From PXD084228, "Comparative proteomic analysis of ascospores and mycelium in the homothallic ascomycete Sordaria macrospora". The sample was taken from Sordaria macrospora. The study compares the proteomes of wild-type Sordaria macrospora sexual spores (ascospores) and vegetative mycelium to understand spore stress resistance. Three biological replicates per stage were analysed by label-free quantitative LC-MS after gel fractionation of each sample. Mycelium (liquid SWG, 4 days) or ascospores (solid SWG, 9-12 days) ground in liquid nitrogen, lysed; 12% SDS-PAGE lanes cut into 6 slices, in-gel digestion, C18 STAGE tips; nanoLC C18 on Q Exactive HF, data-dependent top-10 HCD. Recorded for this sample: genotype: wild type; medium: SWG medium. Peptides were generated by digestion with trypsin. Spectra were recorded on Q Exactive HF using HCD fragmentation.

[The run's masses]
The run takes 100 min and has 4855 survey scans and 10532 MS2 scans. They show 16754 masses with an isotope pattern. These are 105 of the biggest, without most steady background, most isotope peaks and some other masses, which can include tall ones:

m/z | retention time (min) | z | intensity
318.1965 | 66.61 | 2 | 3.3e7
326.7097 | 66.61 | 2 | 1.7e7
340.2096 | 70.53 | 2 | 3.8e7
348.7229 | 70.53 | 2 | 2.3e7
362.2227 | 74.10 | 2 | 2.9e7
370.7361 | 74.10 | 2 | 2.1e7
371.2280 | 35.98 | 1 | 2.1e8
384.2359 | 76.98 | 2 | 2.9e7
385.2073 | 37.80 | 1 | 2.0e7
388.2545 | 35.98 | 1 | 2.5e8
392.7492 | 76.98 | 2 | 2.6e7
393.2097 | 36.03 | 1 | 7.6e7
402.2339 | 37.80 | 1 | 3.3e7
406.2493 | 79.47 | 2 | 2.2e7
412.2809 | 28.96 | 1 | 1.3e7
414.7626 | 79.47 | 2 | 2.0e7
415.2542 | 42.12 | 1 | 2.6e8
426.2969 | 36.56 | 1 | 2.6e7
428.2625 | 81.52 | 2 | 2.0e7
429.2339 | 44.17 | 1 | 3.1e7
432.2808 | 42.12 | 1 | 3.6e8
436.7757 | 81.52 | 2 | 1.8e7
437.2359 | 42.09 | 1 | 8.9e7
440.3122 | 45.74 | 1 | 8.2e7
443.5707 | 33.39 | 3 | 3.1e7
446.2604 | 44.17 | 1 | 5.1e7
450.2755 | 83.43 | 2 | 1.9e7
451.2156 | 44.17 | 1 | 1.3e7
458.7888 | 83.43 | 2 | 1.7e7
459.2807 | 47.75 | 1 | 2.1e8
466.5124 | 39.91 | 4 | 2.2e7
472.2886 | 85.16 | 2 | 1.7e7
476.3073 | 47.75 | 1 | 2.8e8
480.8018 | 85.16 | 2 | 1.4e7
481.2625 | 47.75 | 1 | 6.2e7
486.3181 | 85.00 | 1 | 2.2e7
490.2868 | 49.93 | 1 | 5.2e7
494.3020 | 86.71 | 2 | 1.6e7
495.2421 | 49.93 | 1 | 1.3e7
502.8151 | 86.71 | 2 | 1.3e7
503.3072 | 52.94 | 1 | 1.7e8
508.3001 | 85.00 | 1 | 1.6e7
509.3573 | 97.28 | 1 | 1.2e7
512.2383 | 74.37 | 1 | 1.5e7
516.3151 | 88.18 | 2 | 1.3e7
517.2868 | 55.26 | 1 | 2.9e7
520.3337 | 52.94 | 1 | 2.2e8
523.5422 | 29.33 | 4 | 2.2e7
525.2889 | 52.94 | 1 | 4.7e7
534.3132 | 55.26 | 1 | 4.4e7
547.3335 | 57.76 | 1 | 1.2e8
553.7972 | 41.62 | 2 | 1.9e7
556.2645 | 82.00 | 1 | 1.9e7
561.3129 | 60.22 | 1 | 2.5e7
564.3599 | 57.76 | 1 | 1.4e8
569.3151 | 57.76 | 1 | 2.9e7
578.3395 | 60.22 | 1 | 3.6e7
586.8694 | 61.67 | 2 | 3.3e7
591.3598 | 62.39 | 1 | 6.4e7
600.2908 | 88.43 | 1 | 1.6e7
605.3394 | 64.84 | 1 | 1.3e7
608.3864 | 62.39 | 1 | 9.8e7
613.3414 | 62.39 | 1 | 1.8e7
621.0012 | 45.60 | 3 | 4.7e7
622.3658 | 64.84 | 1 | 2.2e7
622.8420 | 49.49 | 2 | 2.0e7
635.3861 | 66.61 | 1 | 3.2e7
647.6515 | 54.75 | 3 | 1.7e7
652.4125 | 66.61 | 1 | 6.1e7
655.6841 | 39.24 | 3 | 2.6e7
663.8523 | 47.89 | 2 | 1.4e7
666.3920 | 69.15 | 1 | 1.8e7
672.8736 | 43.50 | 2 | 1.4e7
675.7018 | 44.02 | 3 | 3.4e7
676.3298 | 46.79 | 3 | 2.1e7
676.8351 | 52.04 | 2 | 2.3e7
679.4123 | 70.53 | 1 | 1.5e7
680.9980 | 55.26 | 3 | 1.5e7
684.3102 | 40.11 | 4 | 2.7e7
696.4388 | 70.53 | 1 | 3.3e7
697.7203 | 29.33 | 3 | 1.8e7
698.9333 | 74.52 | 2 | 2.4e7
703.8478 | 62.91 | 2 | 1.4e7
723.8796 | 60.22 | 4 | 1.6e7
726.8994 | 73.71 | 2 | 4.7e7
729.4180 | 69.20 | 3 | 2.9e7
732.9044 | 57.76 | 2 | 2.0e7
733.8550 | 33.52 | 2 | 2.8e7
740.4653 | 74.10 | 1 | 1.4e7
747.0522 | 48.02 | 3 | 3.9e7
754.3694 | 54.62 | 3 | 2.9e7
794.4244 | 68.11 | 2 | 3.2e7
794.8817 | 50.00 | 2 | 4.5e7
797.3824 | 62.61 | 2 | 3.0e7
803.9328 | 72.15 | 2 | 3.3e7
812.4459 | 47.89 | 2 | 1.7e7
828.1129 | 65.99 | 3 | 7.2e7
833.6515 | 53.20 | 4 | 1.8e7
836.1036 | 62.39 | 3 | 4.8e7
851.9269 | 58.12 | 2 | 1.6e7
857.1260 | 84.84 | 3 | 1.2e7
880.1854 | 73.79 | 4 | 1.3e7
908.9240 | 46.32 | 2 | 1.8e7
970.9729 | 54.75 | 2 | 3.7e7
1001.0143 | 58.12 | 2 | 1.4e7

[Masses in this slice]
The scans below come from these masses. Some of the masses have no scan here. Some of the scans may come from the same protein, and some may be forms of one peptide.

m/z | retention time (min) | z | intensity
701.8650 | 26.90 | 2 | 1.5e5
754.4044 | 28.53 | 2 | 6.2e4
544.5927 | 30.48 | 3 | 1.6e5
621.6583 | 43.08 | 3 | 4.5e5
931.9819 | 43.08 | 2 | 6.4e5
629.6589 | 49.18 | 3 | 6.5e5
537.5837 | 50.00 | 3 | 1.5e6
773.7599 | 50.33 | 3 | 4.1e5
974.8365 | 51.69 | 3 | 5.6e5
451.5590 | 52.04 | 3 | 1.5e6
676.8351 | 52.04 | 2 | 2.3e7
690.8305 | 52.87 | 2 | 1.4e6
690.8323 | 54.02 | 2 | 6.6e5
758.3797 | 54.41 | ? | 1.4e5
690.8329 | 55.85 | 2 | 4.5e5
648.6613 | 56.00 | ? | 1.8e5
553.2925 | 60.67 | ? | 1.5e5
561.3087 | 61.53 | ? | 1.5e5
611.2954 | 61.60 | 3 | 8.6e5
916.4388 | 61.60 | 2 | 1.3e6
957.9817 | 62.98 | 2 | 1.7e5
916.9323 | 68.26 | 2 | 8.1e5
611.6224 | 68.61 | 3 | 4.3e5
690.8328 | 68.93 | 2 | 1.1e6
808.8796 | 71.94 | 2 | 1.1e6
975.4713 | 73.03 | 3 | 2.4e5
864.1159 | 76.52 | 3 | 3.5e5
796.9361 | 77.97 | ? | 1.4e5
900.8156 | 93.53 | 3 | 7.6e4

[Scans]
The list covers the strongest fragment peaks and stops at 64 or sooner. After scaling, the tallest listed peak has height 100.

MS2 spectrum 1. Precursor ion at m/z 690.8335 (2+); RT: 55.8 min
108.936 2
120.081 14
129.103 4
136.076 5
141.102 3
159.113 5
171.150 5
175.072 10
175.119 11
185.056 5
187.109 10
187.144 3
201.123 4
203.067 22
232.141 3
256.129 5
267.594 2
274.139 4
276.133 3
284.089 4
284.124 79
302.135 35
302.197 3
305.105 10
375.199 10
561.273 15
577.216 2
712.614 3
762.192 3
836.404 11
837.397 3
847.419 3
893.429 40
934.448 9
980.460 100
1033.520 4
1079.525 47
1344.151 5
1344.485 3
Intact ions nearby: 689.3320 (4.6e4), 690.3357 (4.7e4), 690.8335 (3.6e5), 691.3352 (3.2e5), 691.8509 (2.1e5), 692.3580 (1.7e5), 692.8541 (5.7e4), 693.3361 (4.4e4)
ID: DSVVSGFQWAT[+27.9949]R
Confidence: very likely, 90%
Ions assigned: Imm-F 120.081 | int(SV-CO) 159.113 | a(2) 175.072 | y(1) 175.119 | b(2)-H2O 185.056 | int(SV) 187.109 | b(2) 203.067 | a(3) 274.139 | int(FQ) 276.133 | b(3)-H2O 284.124 | b(3) 302.135 | y(3) 375.199 | y(4) 561.273 | y(6) 836.404 | y(7) 893.429 | y(8) 980.460 | y(9) 1079.525

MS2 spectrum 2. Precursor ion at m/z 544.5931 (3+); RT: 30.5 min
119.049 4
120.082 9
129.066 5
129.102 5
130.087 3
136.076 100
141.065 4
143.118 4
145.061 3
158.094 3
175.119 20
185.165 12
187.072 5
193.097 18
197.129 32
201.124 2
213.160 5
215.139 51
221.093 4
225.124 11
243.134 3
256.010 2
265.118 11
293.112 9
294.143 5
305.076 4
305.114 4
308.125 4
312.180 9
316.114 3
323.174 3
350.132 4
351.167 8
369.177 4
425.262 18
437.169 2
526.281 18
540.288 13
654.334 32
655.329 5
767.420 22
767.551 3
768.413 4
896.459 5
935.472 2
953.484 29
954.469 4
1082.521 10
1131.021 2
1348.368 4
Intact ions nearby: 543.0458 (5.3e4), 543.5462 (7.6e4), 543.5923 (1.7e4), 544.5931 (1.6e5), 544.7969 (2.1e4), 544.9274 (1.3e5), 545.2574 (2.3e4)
ID: ELSGYEGEINDLHR
Confidence: near certain, 99%
Ions assigned: Imm-Y 136.076 | int(SG) 145.061 | y(1)-NH3 158.094 | y(1) 175.119 | int(EG) 187.072 | int(GY-CO) 193.097 | int(LS) 201.124 | a(2) 215.139 | int(GY) 221.093 | b(2)-H2O 225.124 | b(2) 243.134 | int(YE-CO) 265.118 | int(YE) 293.112 | int(SGY) 308.125 | y(2) 312.180 | int(EGE) 316.114 | b(4)-H2O 369.177 | y(3) 425.262 | int(SGYE) 437.169 | y(4) 540.288 | y(5) 654.334 | y(6) 767.420 | y(7) 896.459 | y(8)-H2O 935.472 | y(8) 953.484 | y(9) 1082.521

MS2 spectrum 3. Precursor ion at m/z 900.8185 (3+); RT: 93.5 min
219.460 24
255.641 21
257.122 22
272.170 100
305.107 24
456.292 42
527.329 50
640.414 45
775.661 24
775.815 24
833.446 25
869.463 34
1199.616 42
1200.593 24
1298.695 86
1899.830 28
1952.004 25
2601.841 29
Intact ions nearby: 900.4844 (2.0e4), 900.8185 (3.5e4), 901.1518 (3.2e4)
ID: SVVAEAAQIYQQIVDDSELLAAIPR isolated at M+1
Confidence: very likely, 90%
Ions assigned: int(QQ) 257.122 | y(2) 272.170 | y(4) 456.292 | y(5) 527.329 | y(6) 640.414 | b(9) 869.463 | y(11) 1199.616 | y(12) 1298.695

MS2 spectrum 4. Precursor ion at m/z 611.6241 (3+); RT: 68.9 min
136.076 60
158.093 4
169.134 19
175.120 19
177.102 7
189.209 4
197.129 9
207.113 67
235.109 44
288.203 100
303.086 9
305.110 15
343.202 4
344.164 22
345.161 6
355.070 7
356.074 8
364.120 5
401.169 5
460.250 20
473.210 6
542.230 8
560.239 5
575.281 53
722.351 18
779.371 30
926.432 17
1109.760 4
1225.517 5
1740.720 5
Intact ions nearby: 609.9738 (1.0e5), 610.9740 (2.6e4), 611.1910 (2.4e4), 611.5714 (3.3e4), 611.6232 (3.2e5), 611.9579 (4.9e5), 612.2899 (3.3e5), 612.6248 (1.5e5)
ID: AYLPVM[+15.9949]ESFGFN[+0.9840]GDLR
Confidence: near certain, 99%
Ions assigned: Imm-Y 136.076 | y(1)-NH3 158.093 | int(PV-CO) 169.134 | y(1) 175.120 | int(PV) 197.129 | a(2) 207.113 | b(2) 235.109 | y(2) 288.203 | int(PVM[+15.9949]) 344.164 | int(M[+15.9949]ES) 364.120 | int(N[+0.9840]GDL) 401.169 | y(4) 460.250 | int(PVM[+15.9949]E) 473.210 | int(PVM[+15.9949]ES) 560.239 | y(5) 575.281 | y(6) 722.351 | y(7) 779.371 | y(8) 926.432

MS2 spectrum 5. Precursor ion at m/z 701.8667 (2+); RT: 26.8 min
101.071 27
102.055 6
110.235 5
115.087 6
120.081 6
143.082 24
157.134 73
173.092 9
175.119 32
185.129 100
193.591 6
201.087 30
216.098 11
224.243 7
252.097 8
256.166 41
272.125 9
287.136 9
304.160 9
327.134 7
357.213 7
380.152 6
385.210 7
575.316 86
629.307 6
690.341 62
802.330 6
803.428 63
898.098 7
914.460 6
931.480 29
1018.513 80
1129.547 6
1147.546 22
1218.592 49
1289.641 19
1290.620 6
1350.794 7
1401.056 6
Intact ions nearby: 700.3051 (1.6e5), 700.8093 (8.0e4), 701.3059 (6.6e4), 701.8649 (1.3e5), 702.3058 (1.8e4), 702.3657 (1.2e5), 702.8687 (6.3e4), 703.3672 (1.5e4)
ID: IAAESQLDGTIER
Confidence: near certain, 99%
Ions assigned: Imm-Q 101.071 | Imm-E 102.055 | int(AA-CO) 115.087 | int(AA) 143.082 | a(2) 157.134 | int(AE-CO) 173.092 | y(1) 175.119 | b(2) 185.129 | int(AE) 201.087 | int(SQ) 216.098 | b(3) 256.166 | int(AAE) 272.125 | y(2)-NH3 287.136 | y(2) 304.160 | a(4) 357.213 | b(4) 385.210 | y(5) 575.316 | y(6) 690.341 | y(7) 803.428 | y(8)-NH3 914.460 | y(8) 931.480 | y(9) 1018.513 | y(10)-H2O 1129.547 | y(10) 1147.546 | y(11) 1218.592 | y(12) 1289.641

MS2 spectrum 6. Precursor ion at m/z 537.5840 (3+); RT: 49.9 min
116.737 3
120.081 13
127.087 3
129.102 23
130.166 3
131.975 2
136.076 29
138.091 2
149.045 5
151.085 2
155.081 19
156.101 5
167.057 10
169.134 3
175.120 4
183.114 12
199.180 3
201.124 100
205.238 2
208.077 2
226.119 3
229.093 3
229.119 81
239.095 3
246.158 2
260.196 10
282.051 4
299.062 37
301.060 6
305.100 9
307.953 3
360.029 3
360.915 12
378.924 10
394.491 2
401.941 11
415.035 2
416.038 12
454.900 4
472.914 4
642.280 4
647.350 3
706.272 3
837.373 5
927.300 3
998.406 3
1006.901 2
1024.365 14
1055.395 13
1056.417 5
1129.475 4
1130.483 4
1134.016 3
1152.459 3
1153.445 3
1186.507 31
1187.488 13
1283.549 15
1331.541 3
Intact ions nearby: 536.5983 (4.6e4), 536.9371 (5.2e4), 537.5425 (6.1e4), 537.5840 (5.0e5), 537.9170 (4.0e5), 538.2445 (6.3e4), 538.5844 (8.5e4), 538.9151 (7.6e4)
ID: VEVPGYENYYDKL and a sodium ion in place of a proton (+21.982 Da), position not fixed by the fragments
Confidence: very likely, 90%
Ions assigned: int(PG-CO) 127.087 | Imm-Y 136.076 | int(PG) 155.081 | a(2) 201.124 | b(2) 229.119 | y(2) 260.196 | y(10)++ 642.280 | y(6) 837.373 | y(8) 1129.475 | y(8) isotope 1130.483 | y(9) 1186.507 | y(10) 1283.549

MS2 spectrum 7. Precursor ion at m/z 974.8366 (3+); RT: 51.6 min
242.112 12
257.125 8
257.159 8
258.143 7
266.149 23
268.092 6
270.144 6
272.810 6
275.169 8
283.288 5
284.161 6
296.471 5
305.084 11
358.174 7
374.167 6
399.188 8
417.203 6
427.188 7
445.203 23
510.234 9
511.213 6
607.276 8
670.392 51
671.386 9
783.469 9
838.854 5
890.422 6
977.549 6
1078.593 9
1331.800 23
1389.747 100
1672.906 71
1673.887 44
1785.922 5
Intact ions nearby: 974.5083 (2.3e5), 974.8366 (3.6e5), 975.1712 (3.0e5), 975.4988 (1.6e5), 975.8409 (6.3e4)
ID: no peptide assigned

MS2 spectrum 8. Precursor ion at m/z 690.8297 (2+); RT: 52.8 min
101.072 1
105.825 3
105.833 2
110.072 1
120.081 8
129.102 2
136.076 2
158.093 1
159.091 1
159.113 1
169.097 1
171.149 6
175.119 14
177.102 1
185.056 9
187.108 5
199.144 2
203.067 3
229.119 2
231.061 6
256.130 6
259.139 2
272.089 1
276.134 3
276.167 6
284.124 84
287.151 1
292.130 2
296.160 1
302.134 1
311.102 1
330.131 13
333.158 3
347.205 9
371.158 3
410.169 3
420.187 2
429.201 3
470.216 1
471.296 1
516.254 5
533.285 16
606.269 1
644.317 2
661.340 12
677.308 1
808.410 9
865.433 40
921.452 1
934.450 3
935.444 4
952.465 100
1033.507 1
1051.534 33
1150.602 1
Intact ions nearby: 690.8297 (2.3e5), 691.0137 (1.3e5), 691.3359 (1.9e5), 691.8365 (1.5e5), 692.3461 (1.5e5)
ID: [+27.9949]-DSVVSGFQWATR
Confidence: likely, 80%
Alternative assignments: DS[+27.9949]VVSGFQWATR (long shot, 5%)
The site of the modification is ambiguous.
Ions assigned under the best match: Imm-Q 101.072 | Imm-F 120.081 | y(1)-NH3 158.093 | Imm-W 159.091 | int(SV-CO) 159.113 | int(SV-H2O) 169.097 | int(VV-CO) 171.149 | y(1) 175.119 | int(SV) 187.108 | int(VV) 199.144 | a(2) 203.067 | b(2) 231.061 | y(2)-NH3 259.139 | int(FQ) 276.134 | y(2) 276.167 | int(SGF) 292.130 | a(3) 302.134 | b(3) 330.131 | int(GFQ) 333.158 | y(3) 347.205 | int(SGFQ) 420.187 | b(4) 429.201 | y(4)-NH3 516.254 | y(4) 533.285 | y(5)-NH3 644.317 | y(5) 661.340 | y(6) 808.410 | y(7) 865.433 | y(8)-H2O 934.450 | y(8)-NH3 935.444 | y(8) 952.465 | y(9) 1051.534 | y(10) 1150.602

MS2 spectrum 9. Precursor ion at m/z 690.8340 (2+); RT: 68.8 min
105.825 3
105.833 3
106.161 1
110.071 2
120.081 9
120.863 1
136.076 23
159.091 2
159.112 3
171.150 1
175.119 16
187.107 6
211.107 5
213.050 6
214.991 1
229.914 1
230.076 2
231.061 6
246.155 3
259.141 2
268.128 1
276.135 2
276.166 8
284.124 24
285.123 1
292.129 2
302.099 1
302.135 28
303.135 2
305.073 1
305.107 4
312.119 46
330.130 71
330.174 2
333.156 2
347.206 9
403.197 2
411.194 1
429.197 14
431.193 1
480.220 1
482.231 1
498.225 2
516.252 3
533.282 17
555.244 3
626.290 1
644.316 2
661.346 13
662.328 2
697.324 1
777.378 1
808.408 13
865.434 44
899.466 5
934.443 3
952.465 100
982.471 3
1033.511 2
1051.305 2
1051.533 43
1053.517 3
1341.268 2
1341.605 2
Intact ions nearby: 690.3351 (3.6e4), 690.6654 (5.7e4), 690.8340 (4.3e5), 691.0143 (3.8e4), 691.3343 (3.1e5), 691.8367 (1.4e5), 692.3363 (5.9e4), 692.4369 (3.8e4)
ID: [+27.9949]-DSVVSGFQWATR
Confidence: likely, 75%
Alternative assignments: DS[+27.9949]VVSGFQWATR (long shot, 10%)
The site of the modification is ambiguous.
Ions assigned under the best match: Imm-F 120.081 | Imm-W 159.091 | int(SV-CO) 159.112 | y(1) 175.119 | int(SV) 187.107 | b(2)-H2O 213.050 | b(2) 231.061 | y(2)-NH3 259.141 | int(FQ) 276.135 | y(2) 276.166 | int(SGF) 292.129 | a(3) 302.135 | b(3)-H2O 312.119 | b(3) 330.130 | y(3)-NH3 330.174 | int(GFQ) 333.156 | y(3) 347.206 | b(4)-H2O 411.194 | b(4) 429.197 | b(5)-H2O 498.225 | y(4)-NH3 516.252 | y(4) 533.282 | b(6)-H2O 555.244 | y(5)-NH3 644.316 | y(5) 661.346 | y(6) 808.408 | y(7) 865.434 | y(8)-H2O 934.443 | y(8) 952.465 | y(9)-H2O 1033.511 | y(9) 1051.533

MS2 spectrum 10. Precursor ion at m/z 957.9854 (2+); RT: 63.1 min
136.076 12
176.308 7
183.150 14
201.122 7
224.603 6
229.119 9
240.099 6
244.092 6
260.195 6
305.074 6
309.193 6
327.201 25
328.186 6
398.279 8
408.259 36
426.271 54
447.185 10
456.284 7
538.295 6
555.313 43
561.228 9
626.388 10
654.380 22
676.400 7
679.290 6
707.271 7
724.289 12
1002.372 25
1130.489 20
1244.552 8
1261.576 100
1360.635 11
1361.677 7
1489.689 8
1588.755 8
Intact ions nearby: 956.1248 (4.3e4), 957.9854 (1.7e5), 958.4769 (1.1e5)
ID: [+27.9949]-GLKVEVPGYENYYDKL
Confidence: toss-up, 40%
Ions assigned: Imm-Y 136.076 | int(VE-CO) 201.122 | int(VE) 229.119 | int(EN) 244.092 | y(2) 260.195 | b(3)-H2O 309.193 | b(3) 327.201 | int(VEV) 328.186 | a(4) 398.279 | b(4)-H2O 408.259 | b(4) 426.271 | int(PGYE) 447.185 | int(KVEV) 456.284 | y(4) 538.295 | b(5) 555.313 | int(PGYEN) 561.228 | a(6) 626.388 | b(6) 654.380 | int(PGYENY) 724.289 | y(10)-NH3 1244.552 | y(10) 1261.576 | y(11) 1360.635 | y(12) 1489.689 | y(13) 1588.755

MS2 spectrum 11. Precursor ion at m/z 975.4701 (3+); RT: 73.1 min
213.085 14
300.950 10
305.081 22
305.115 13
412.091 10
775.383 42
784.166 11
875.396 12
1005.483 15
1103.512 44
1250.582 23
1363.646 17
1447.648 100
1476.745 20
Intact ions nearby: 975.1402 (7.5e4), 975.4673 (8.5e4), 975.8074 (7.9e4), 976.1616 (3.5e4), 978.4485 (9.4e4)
ID: ADYLFHQVEFIIPDTETEGASQAWR isolated at M+1
Confidence: very likely, 90%
Ions assigned: int(PD) 213.085 | y(7) 775.383 | b(7) 875.396 | y(9) 1005.483 | b(9) 1103.512 | b(10) 1250.582 | b(11) 1363.646 | y(13) 1447.648 | b(12) 1476.745

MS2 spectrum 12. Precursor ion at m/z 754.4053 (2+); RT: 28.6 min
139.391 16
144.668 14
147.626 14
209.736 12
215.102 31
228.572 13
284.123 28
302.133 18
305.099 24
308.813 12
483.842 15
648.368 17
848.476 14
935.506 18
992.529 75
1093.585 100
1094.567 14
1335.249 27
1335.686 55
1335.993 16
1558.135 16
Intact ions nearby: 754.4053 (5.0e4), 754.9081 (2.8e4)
ID: VDSLTGSTVTVTTAR
Confidence: near certain, 99%
Ions assigned: b(2) 215.102 | b(3)-H2O 284.123 | b(3) 302.133 | y(6) 648.368 | y(8) 848.476 | y(9) 935.506 | y(10) 992.529 | y(11) 1093.585

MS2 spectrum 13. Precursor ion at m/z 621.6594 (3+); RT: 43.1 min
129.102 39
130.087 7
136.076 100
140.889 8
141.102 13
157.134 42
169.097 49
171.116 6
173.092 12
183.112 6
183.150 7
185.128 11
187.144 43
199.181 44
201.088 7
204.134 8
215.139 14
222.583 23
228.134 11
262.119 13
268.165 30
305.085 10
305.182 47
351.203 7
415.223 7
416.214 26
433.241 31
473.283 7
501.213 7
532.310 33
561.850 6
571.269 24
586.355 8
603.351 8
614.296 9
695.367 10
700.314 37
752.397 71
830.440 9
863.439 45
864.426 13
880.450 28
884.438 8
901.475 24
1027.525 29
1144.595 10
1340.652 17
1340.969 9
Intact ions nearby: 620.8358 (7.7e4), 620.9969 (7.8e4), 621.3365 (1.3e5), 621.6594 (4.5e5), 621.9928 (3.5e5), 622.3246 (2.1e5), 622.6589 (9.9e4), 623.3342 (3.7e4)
ID: ALPAVTSDEVQGYVQTGK
Confidence: near certain, 99%
Ions assigned: y(1)-H2O 129.102 | y(1)-NH3 130.087 | Imm-Y 136.076 | int(PA-CO) 141.102 | a(2) 157.134 | int(PA) 169.097 | b(2) 185.128 | y(2) 204.134 | int(VQ) 228.134 | int(PAV) 268.165 | y(3) 305.182 | y(4)-H2O 415.223 | y(4)-NH3 416.214 | y(4) 433.241 | y(5) 532.310 | int(PAVTSD) 571.269 | y(6) 695.367 | y(7) 752.397 | y(8) 880.450 | b(9) 884.438

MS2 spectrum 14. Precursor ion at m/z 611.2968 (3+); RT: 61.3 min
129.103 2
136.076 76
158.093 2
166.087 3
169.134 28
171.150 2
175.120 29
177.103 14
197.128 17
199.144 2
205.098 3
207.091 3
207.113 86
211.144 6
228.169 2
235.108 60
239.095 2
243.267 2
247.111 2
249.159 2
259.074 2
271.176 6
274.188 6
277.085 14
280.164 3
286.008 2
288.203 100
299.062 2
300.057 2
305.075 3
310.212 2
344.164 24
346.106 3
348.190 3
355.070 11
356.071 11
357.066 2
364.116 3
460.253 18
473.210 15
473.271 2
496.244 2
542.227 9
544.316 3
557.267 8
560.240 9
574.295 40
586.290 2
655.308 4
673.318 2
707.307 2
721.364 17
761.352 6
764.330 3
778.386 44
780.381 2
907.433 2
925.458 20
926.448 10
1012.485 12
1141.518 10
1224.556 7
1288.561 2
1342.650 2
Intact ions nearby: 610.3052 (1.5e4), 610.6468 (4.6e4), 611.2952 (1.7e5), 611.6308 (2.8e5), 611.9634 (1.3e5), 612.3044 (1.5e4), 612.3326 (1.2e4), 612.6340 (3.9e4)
Against scan 4, the neutral mass is about 0.98 Da lighter. Shared peaks include scan 4's b(2), y(1), y(2) and y(4). Moved by the same mass: scan 4's y(5) to 574.295, y(6) to 721.364, y(7) to 778.386, y(8) to 925.458.
ID: AYLPVM[+15.9949]ESFGFNGDLR
Confidence: near certain, 99%
Ions assigned: Imm-Y 136.076 | y(1)-NH3 158.093 | int(PV-CO) 169.134 | y(1) 175.120 | int(FG-CO) 177.103 | int(PV) 197.128 | int(FG) 205.098 | a(2) 207.113 | int(LP) 211.144 | b(2) 235.108 | int(VM[+15.9949]) 247.111 | int(M[+15.9949]E-H2O) 259.074 | y(2)-NH3 271.176 | int(M[+15.9949]E) 277.085 | y(2) 288.203 | int(LPV) 310.212 | int(PVM[+15.9949]) 344.164 | int(M[+15.9949]ES-H2O) 346.106 | b(3) 348.190 | int(M[+15.9949]ES) 364.116 | y(4) 460.253 | int(PVM[+15.9949]E) 473.210 | b(5) 544.316 | y(5)-NH3 557.267 | int(PVM[+15.9949]ES) 560.240 | y(5) 574.295 | int(PVM[+15.9949]ESF) 707.307 | y(6) 721.364 | y(7)-NH3 761.352 | y(7) 778.386 | b(8) 907.433 | y(8) 925.458 | y(9) 1012.485 | y(10) 1141.518 | y(11) 1288.561

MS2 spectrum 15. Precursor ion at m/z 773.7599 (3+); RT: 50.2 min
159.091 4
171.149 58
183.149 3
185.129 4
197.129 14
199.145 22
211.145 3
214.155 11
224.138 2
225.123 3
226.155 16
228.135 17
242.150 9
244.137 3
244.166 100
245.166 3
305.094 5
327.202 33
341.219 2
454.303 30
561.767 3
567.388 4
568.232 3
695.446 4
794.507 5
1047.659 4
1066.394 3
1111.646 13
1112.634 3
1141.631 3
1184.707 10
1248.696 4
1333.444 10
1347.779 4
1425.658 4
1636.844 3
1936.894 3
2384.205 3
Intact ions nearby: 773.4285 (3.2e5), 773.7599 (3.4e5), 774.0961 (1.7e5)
ID: VVQLNNDSTVHGM[+15.9949]LVQLPLPK isolated at M+1
Confidence: very likely, 90%
Ions assigned: a(2) 171.149 | int(LP-CO) 183.149 | b(2) 199.145 | int(LP) 211.145 | int(QL-CO) 214.155 | y(2)-H2O 226.155 | int(VQ) 228.135 | int(QL) 242.150 | y(2) 244.166 | b(3) 327.202 | int(VQL) 341.219 | y(4) 454.303 | y(5) 567.388 | y(6) 695.446 | y(7) 794.507 | y(10)-CH4SO 1047.659 | y(10) 1111.646 | y(11) 1248.696 | y(12) 1347.779

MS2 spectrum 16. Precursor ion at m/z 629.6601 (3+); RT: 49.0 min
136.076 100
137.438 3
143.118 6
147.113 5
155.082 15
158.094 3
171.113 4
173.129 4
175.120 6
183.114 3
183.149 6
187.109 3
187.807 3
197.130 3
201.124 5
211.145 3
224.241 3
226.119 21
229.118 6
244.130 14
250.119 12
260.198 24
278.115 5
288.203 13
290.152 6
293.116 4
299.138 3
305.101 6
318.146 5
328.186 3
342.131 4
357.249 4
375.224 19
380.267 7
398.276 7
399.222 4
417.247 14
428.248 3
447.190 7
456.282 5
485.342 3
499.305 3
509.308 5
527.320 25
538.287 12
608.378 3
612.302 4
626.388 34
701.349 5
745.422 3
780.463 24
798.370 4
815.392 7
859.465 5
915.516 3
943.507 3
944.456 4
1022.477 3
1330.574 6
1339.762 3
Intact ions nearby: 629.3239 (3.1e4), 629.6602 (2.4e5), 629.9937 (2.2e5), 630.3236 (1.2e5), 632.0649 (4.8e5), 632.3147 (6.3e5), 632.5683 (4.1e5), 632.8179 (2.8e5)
ID: GLKVEVPGYENYYDKL
Confidence: near certain, 99%
Ions assigned: Imm-Y 136.076 | a(2) 143.118 | int(PG) 155.082 | b(2) 171.113 | int(VP) 197.130 | int(VE-CO) 201.124 | int(VE) 229.118 | int(DK) 244.130 | int(NY-CO) 250.119 | y(2) 260.198 | int(NY) 278.115 | int(YE) 293.116 | int(PGY) 318.146 | int(VEV) 328.186 | y(3) 375.224 | b(4)-H2O 380.267 | b(4) 398.276 | int(PGYE) 447.190 | int(KVEV) 456.282 | b(5)-H2O 509.308 | b(5) 527.320 | y(4) 538.287 | b(6)-H2O 608.378 | b(6) 626.388 | y(5) 701.349 | b(8) 780.463 | y(6)-NH3 798.370 | y(6) 815.392

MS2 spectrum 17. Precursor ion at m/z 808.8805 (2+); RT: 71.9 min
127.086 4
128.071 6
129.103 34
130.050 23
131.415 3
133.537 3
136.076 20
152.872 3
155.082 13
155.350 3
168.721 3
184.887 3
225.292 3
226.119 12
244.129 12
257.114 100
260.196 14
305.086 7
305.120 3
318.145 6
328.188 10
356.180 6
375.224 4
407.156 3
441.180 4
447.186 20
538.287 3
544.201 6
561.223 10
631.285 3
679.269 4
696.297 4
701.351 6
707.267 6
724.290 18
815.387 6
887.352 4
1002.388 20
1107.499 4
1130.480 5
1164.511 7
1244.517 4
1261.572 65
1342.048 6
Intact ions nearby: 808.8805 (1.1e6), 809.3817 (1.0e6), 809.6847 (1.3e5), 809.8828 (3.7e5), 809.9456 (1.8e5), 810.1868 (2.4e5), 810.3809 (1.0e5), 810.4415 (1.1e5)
Against scan 16, this peptide measures about 270.21 Da lighter. The peaks in common include scan 16's y(2), y(3), y(4), y(5) and y(6). Shifted by that mass: that scan's b(5) to 257.114 (b(2) here), b(6) to 356.180 (b(3) here).
ID: [+27.9949]-VEVPGYENYYDKL
Confidence: very likely, 85%
Ions assigned: int(PG-CO) 127.086 | b(1) 128.071 | Imm-Y 136.076 | int(PG) 155.082 | int(DK) 244.129 | b(2) 257.114 | y(2) 260.196 | int(PGY) 318.145 | a(3) 328.188 | b(3) 356.180 | y(3) 375.224 | int(YEN) 407.156 | int(PGYE) 447.186 | y(4) 538.287 | y(10)++ 631.285 | y(5) 701.351 | int(PGYENY) 724.290 | y(6) 815.387 | y(8) 1107.499 | y(9) 1164.511 | y(10) 1261.572

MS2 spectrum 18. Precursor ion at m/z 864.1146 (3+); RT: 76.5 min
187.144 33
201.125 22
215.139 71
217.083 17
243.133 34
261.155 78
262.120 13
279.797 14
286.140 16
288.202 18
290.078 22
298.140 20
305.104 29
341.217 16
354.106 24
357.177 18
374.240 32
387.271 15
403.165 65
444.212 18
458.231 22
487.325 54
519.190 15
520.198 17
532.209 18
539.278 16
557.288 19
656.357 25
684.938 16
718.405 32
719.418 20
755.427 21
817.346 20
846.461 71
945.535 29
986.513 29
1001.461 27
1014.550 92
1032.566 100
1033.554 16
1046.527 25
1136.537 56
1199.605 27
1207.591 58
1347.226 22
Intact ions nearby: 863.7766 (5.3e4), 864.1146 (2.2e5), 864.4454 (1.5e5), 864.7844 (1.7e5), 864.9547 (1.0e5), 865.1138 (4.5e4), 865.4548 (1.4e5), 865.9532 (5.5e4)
ID: IEC[+57.0215]EIGDLALTDNIDDTTILLNK isolated at M+1
Confidence: very likely, 85%
Ions assigned: a(2) 215.139 | int(TD) 217.083 | b(2) 243.133 | y(2) 261.155 | int(IGD) 286.140 | int(LLN) 341.217 | int(GDLA) 357.177 | y(3) 374.240 | b(3) 403.165 | int(LTDN) 444.212 | y(4) 487.325 | b(4) 532.209 | b(7) 817.346 | b(9) 1001.461 | y(9)-H2O 1014.550 | y(9) 1032.566

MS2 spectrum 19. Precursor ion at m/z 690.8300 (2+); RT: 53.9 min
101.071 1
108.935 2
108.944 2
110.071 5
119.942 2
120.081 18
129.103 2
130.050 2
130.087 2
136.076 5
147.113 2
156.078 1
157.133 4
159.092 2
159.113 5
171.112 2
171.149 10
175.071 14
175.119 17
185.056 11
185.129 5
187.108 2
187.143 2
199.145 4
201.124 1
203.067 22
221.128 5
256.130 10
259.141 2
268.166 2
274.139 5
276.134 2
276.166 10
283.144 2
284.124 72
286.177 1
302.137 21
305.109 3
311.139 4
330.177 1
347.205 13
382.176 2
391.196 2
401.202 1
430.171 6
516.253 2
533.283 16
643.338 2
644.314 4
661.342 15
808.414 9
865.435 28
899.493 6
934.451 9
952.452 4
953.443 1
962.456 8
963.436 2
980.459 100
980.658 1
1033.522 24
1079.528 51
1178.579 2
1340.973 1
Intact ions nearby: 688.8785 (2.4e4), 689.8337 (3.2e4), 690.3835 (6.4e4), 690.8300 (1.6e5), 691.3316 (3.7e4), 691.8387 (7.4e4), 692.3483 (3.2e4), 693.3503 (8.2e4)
Same precursor as scan 1, but 2 min earlier. A modification may sit on another residue here, which would move the fragments between the two sites. Shared peaks include that scan's b(2), b(3), y(1), y(8) and y(9).
ID: DSVVS[+27.9949]GFQWATR
Confidence: very likely, 90%
Ions assigned: Imm-Q 101.071 | Imm-F 120.081 | Imm-W 159.092 | int(SV-CO) 159.113 | int(VV-CO) 171.149 | a(2) 175.071 | y(1) 175.119 | b(2)-H2O 185.056 | int(SV) 187.108 | int(VV) 199.145 | b(2) 203.067 | y(2)-NH3 259.141 | int(SVV-H2O) 268.166 | a(3) 274.139 | int(FQ) 276.134 | y(2) 276.166 | b(3)-H2O 284.124 | int(SVV) 286.177 | b(3) 302.137 | y(3)-NH3 330.177 | y(3) 347.205 | b(4) 401.202 | y(4)-NH3 516.253 | y(4) 533.283 | y(5)-H2O 643.338 | y(5)-NH3 644.314 | y(5) 661.342 | y(6) 808.414 | y(7) 865.435 | y(8)-H2O 962.456 | y(8)-NH3 963.436 | y(8) 980.459 | y(9) 1079.528 | y(10) 1178.579

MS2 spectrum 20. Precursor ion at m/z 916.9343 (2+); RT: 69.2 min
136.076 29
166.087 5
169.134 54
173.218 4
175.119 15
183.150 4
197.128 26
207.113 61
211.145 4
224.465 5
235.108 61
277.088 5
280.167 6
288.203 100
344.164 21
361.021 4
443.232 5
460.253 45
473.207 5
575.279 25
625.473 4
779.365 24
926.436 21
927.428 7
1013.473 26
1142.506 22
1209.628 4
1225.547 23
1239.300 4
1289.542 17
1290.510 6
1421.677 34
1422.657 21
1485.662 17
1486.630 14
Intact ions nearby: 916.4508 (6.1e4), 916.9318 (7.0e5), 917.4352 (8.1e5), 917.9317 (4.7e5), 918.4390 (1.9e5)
The same neutral mass as scan 4, at another charge and at about the same time. The peaks in common include scan 4's b(2), y(1), y(2), y(4), y(5), y(7) and y(8).
ID: AYLPVM[+15.9949]ESFGFN[+0.9840]GDLR
Confidence: near certain, 99%
Ions assigned: Imm-Y 136.076 | int(PV-CO) 169.134 | y(1) 175.119 | int(LP-CO) 183.150 | int(PV) 197.128 | a(2) 207.113 | int(LP) 211.145 | b(2) 235.108 | int(M[+15.9949]E) 277.088 | y(2) 288.203 | int(PVM[+15.9949]) 344.164 | y(4)-NH3 443.232 | y(4) 460.253 | int(PVM[+15.9949]E) 473.207 | y(5) 575.279 | y(7) 779.365 | y(8) 926.436 | y(9) 1013.473 | y(10) 1142.506 | y(11)-CH4SO 1225.547 | y(11) 1289.542 | y(13)-CH4SO 1421.677 | y(13) 1485.662

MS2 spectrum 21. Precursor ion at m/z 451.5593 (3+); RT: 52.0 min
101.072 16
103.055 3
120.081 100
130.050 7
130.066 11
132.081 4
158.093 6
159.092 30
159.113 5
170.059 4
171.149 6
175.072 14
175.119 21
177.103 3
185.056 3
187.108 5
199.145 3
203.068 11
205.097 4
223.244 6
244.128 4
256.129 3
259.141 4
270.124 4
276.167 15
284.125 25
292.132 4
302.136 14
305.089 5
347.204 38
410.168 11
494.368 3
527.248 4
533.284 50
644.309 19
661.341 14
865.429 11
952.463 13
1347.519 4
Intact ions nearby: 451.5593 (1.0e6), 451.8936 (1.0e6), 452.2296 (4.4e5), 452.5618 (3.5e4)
Compared with scan 19, the neutral mass is about 27.99 Da lighter. Shared peaks include that scan's b(2), b(3), y(1), y(2), y(3), y(4), y(5) and y(7). Moved by the same mass: scan 19's y(8) to 952.463.
ID: DSVVSGFQWATR
Confidence: near certain, 99%
Ions assigned: Imm-Q 101.072 | Imm-F 120.081 | y(1)-NH3 158.093 | Imm-W 159.092 | int(SV-CO) 159.113 | int(VV-CO) 171.149 | a(2) 175.072 | y(1) 175.119 | int(GF-CO) 177.103 | b(2)-H2O 185.056 | int(SV) 187.108 | int(VV) 199.145 | b(2) 203.068 | int(GF) 205.097 | int(VSG) 244.128 | y(2)-NH3 259.141 | y(2) 276.167 | b(3)-H2O 284.125 | int(SGF) 292.132 | b(3) 302.136 | y(3) 347.204 | b(6)-H2O 527.248 | y(4) 533.284 | y(5)-NH3 644.309 | y(5) 661.341 | y(7) 865.429 | y(8) 952.463

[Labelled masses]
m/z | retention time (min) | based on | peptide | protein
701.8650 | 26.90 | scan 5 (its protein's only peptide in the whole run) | IAAESQLDGTIER | Uncharacterized protein (A0A8S8ZZW3) (rests on one peptide)
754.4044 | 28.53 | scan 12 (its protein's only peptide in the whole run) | VDSLTGSTVTVTTAR | DUF6314 domain-containing protein (A0A8S8ZS00) (rests on one peptide)
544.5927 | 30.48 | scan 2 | ELSGYEGEINDLHR | Isoleucine--tRNA ligase, cytoplasmic (A0A8S8ZH26)
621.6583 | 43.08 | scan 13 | ALPAVTSDEVQGYVQTGK | Isoleucine--tRNA ligase, cytoplasmic (A0A8S8ZH26)
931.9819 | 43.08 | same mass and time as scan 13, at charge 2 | ALPAVTSDEVQGYVQTGK | Isoleucine--tRNA ligase, cytoplasmic (A0A8S8ZH26)
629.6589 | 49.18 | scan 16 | GLKVEVPGYENYYDKL | Elongation factor 2 (A0A8S9A7J5)
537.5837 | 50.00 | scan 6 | VEVPGYENYYDKL, carrying a sodium ion in place of a proton (+21.982 Da) at an undetermined site | Elongation factor 2 (A0A8S9A7J5)
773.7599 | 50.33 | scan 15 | VVQLNNDSTVHGM[+15.9949]LVQLPLPK isolated at M+1 | C-1-tetrahydrofolate synthase, cytoplasmic (A0A8S9A023)
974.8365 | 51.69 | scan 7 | no label | -
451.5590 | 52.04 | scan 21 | DSVVSGFQWATR | Elongation factor 2 (A0A8S9A7J5)
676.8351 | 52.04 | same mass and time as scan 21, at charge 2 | DSVVSGFQWATR | Elongation factor 2 (A0A8S9A7J5)
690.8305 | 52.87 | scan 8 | [+27.9949]-DSVVSGFQWATR (site uncertain) | Elongation factor 2 (A0A8S9A7J5)
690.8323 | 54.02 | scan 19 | DSVVS[+27.9949]GFQWATR | Elongation factor 2 (A0A8S9A7J5)
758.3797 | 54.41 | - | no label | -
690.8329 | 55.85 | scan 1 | DSVVSGFQWAT[+27.9949]R | Elongation factor 2 (A0A8S9A7J5)
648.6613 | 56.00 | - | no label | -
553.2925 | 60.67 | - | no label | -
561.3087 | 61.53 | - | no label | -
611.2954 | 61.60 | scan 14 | AYLPVM[+15.9949]ESFGFNGDLR | Elongation factor 2 (A0A8S9A7J5)
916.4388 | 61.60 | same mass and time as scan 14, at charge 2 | AYLPVM[+15.9949]ESFGFNGDLR | Elongation factor 2 (A0A8S9A7J5)
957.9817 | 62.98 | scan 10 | [+27.9949]-GLKVEVPGYENYYDKL (only a guess) | Elongation factor 2 (A0A8S9A7J5), if the peptide is right
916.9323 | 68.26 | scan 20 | AYLPVM[+15.9949]ESFGFN[+0.9840]GDLR | Elongation factor 2 (A0A8S9A7J5)
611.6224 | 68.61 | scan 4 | AYLPVM[+15.9949]ESFGFN[+0.9840]GDLR | Elongation factor 2 (A0A8S9A7J5)
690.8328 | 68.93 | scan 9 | [+27.9949]-DSVVSGFQWATR (site uncertain) | Elongation factor 2 (A0A8S9A7J5)
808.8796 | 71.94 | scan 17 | [+27.9949]-VEVPGYENYYDKL | Elongation factor 2 (A0A8S9A7J5)
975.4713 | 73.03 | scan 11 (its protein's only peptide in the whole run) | ADYLFHQVEFIIPDTETEGASQAWR isolated at M+1 | DUF6314 domain-containing protein (A0A8S8ZS00) (rests on one peptide)
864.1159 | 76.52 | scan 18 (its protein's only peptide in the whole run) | IEC[+57.0215]EIGDLALTDNIDDTTILLNK isolated at M+1 | Uncharacterized protein (A0A8S8ZZW3) (rests on one peptide)
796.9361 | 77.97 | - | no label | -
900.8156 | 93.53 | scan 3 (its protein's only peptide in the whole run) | SVVAEAAQIYQQIVDDSELLAAIPR isolated at M+1 | Uncharacterized protein (A0A8S8ZZW3) (rests on one peptide)

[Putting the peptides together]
- Scans 1, 4, 6, 8, 9, 14, 16, 17, 19, 20 and 21: 4 peptides of Elongation factor 2 (SMACR_00852, A0A8S9A7J5). These scans cover residues 662-673, 771-786 and 829-844 of its 844 residues. Scan 10 may belong here too.
- Scans 2 and 13: 2 peptides of Isoleucine--tRNA ligase, cytoplasmic (SMACR_07812, A0A8S8ZH26). These scans cover residues 485-498 and 912-929 of its 1079 residues.
- Scans 3, 5 and 18: 3 peptides of Uncharacterized protein (SMACR_03655, A0A8S8ZZW3). These scans cover residues 52-64, 477-501 and 686-708 of its 1012 residues.
- Scans 11 and 12: 2 peptides of DUF6314 domain-containing protein (SMACR_01467, A0A8S8ZS00). These scans cover residues 289-303 and 617-641 of its 690 residues.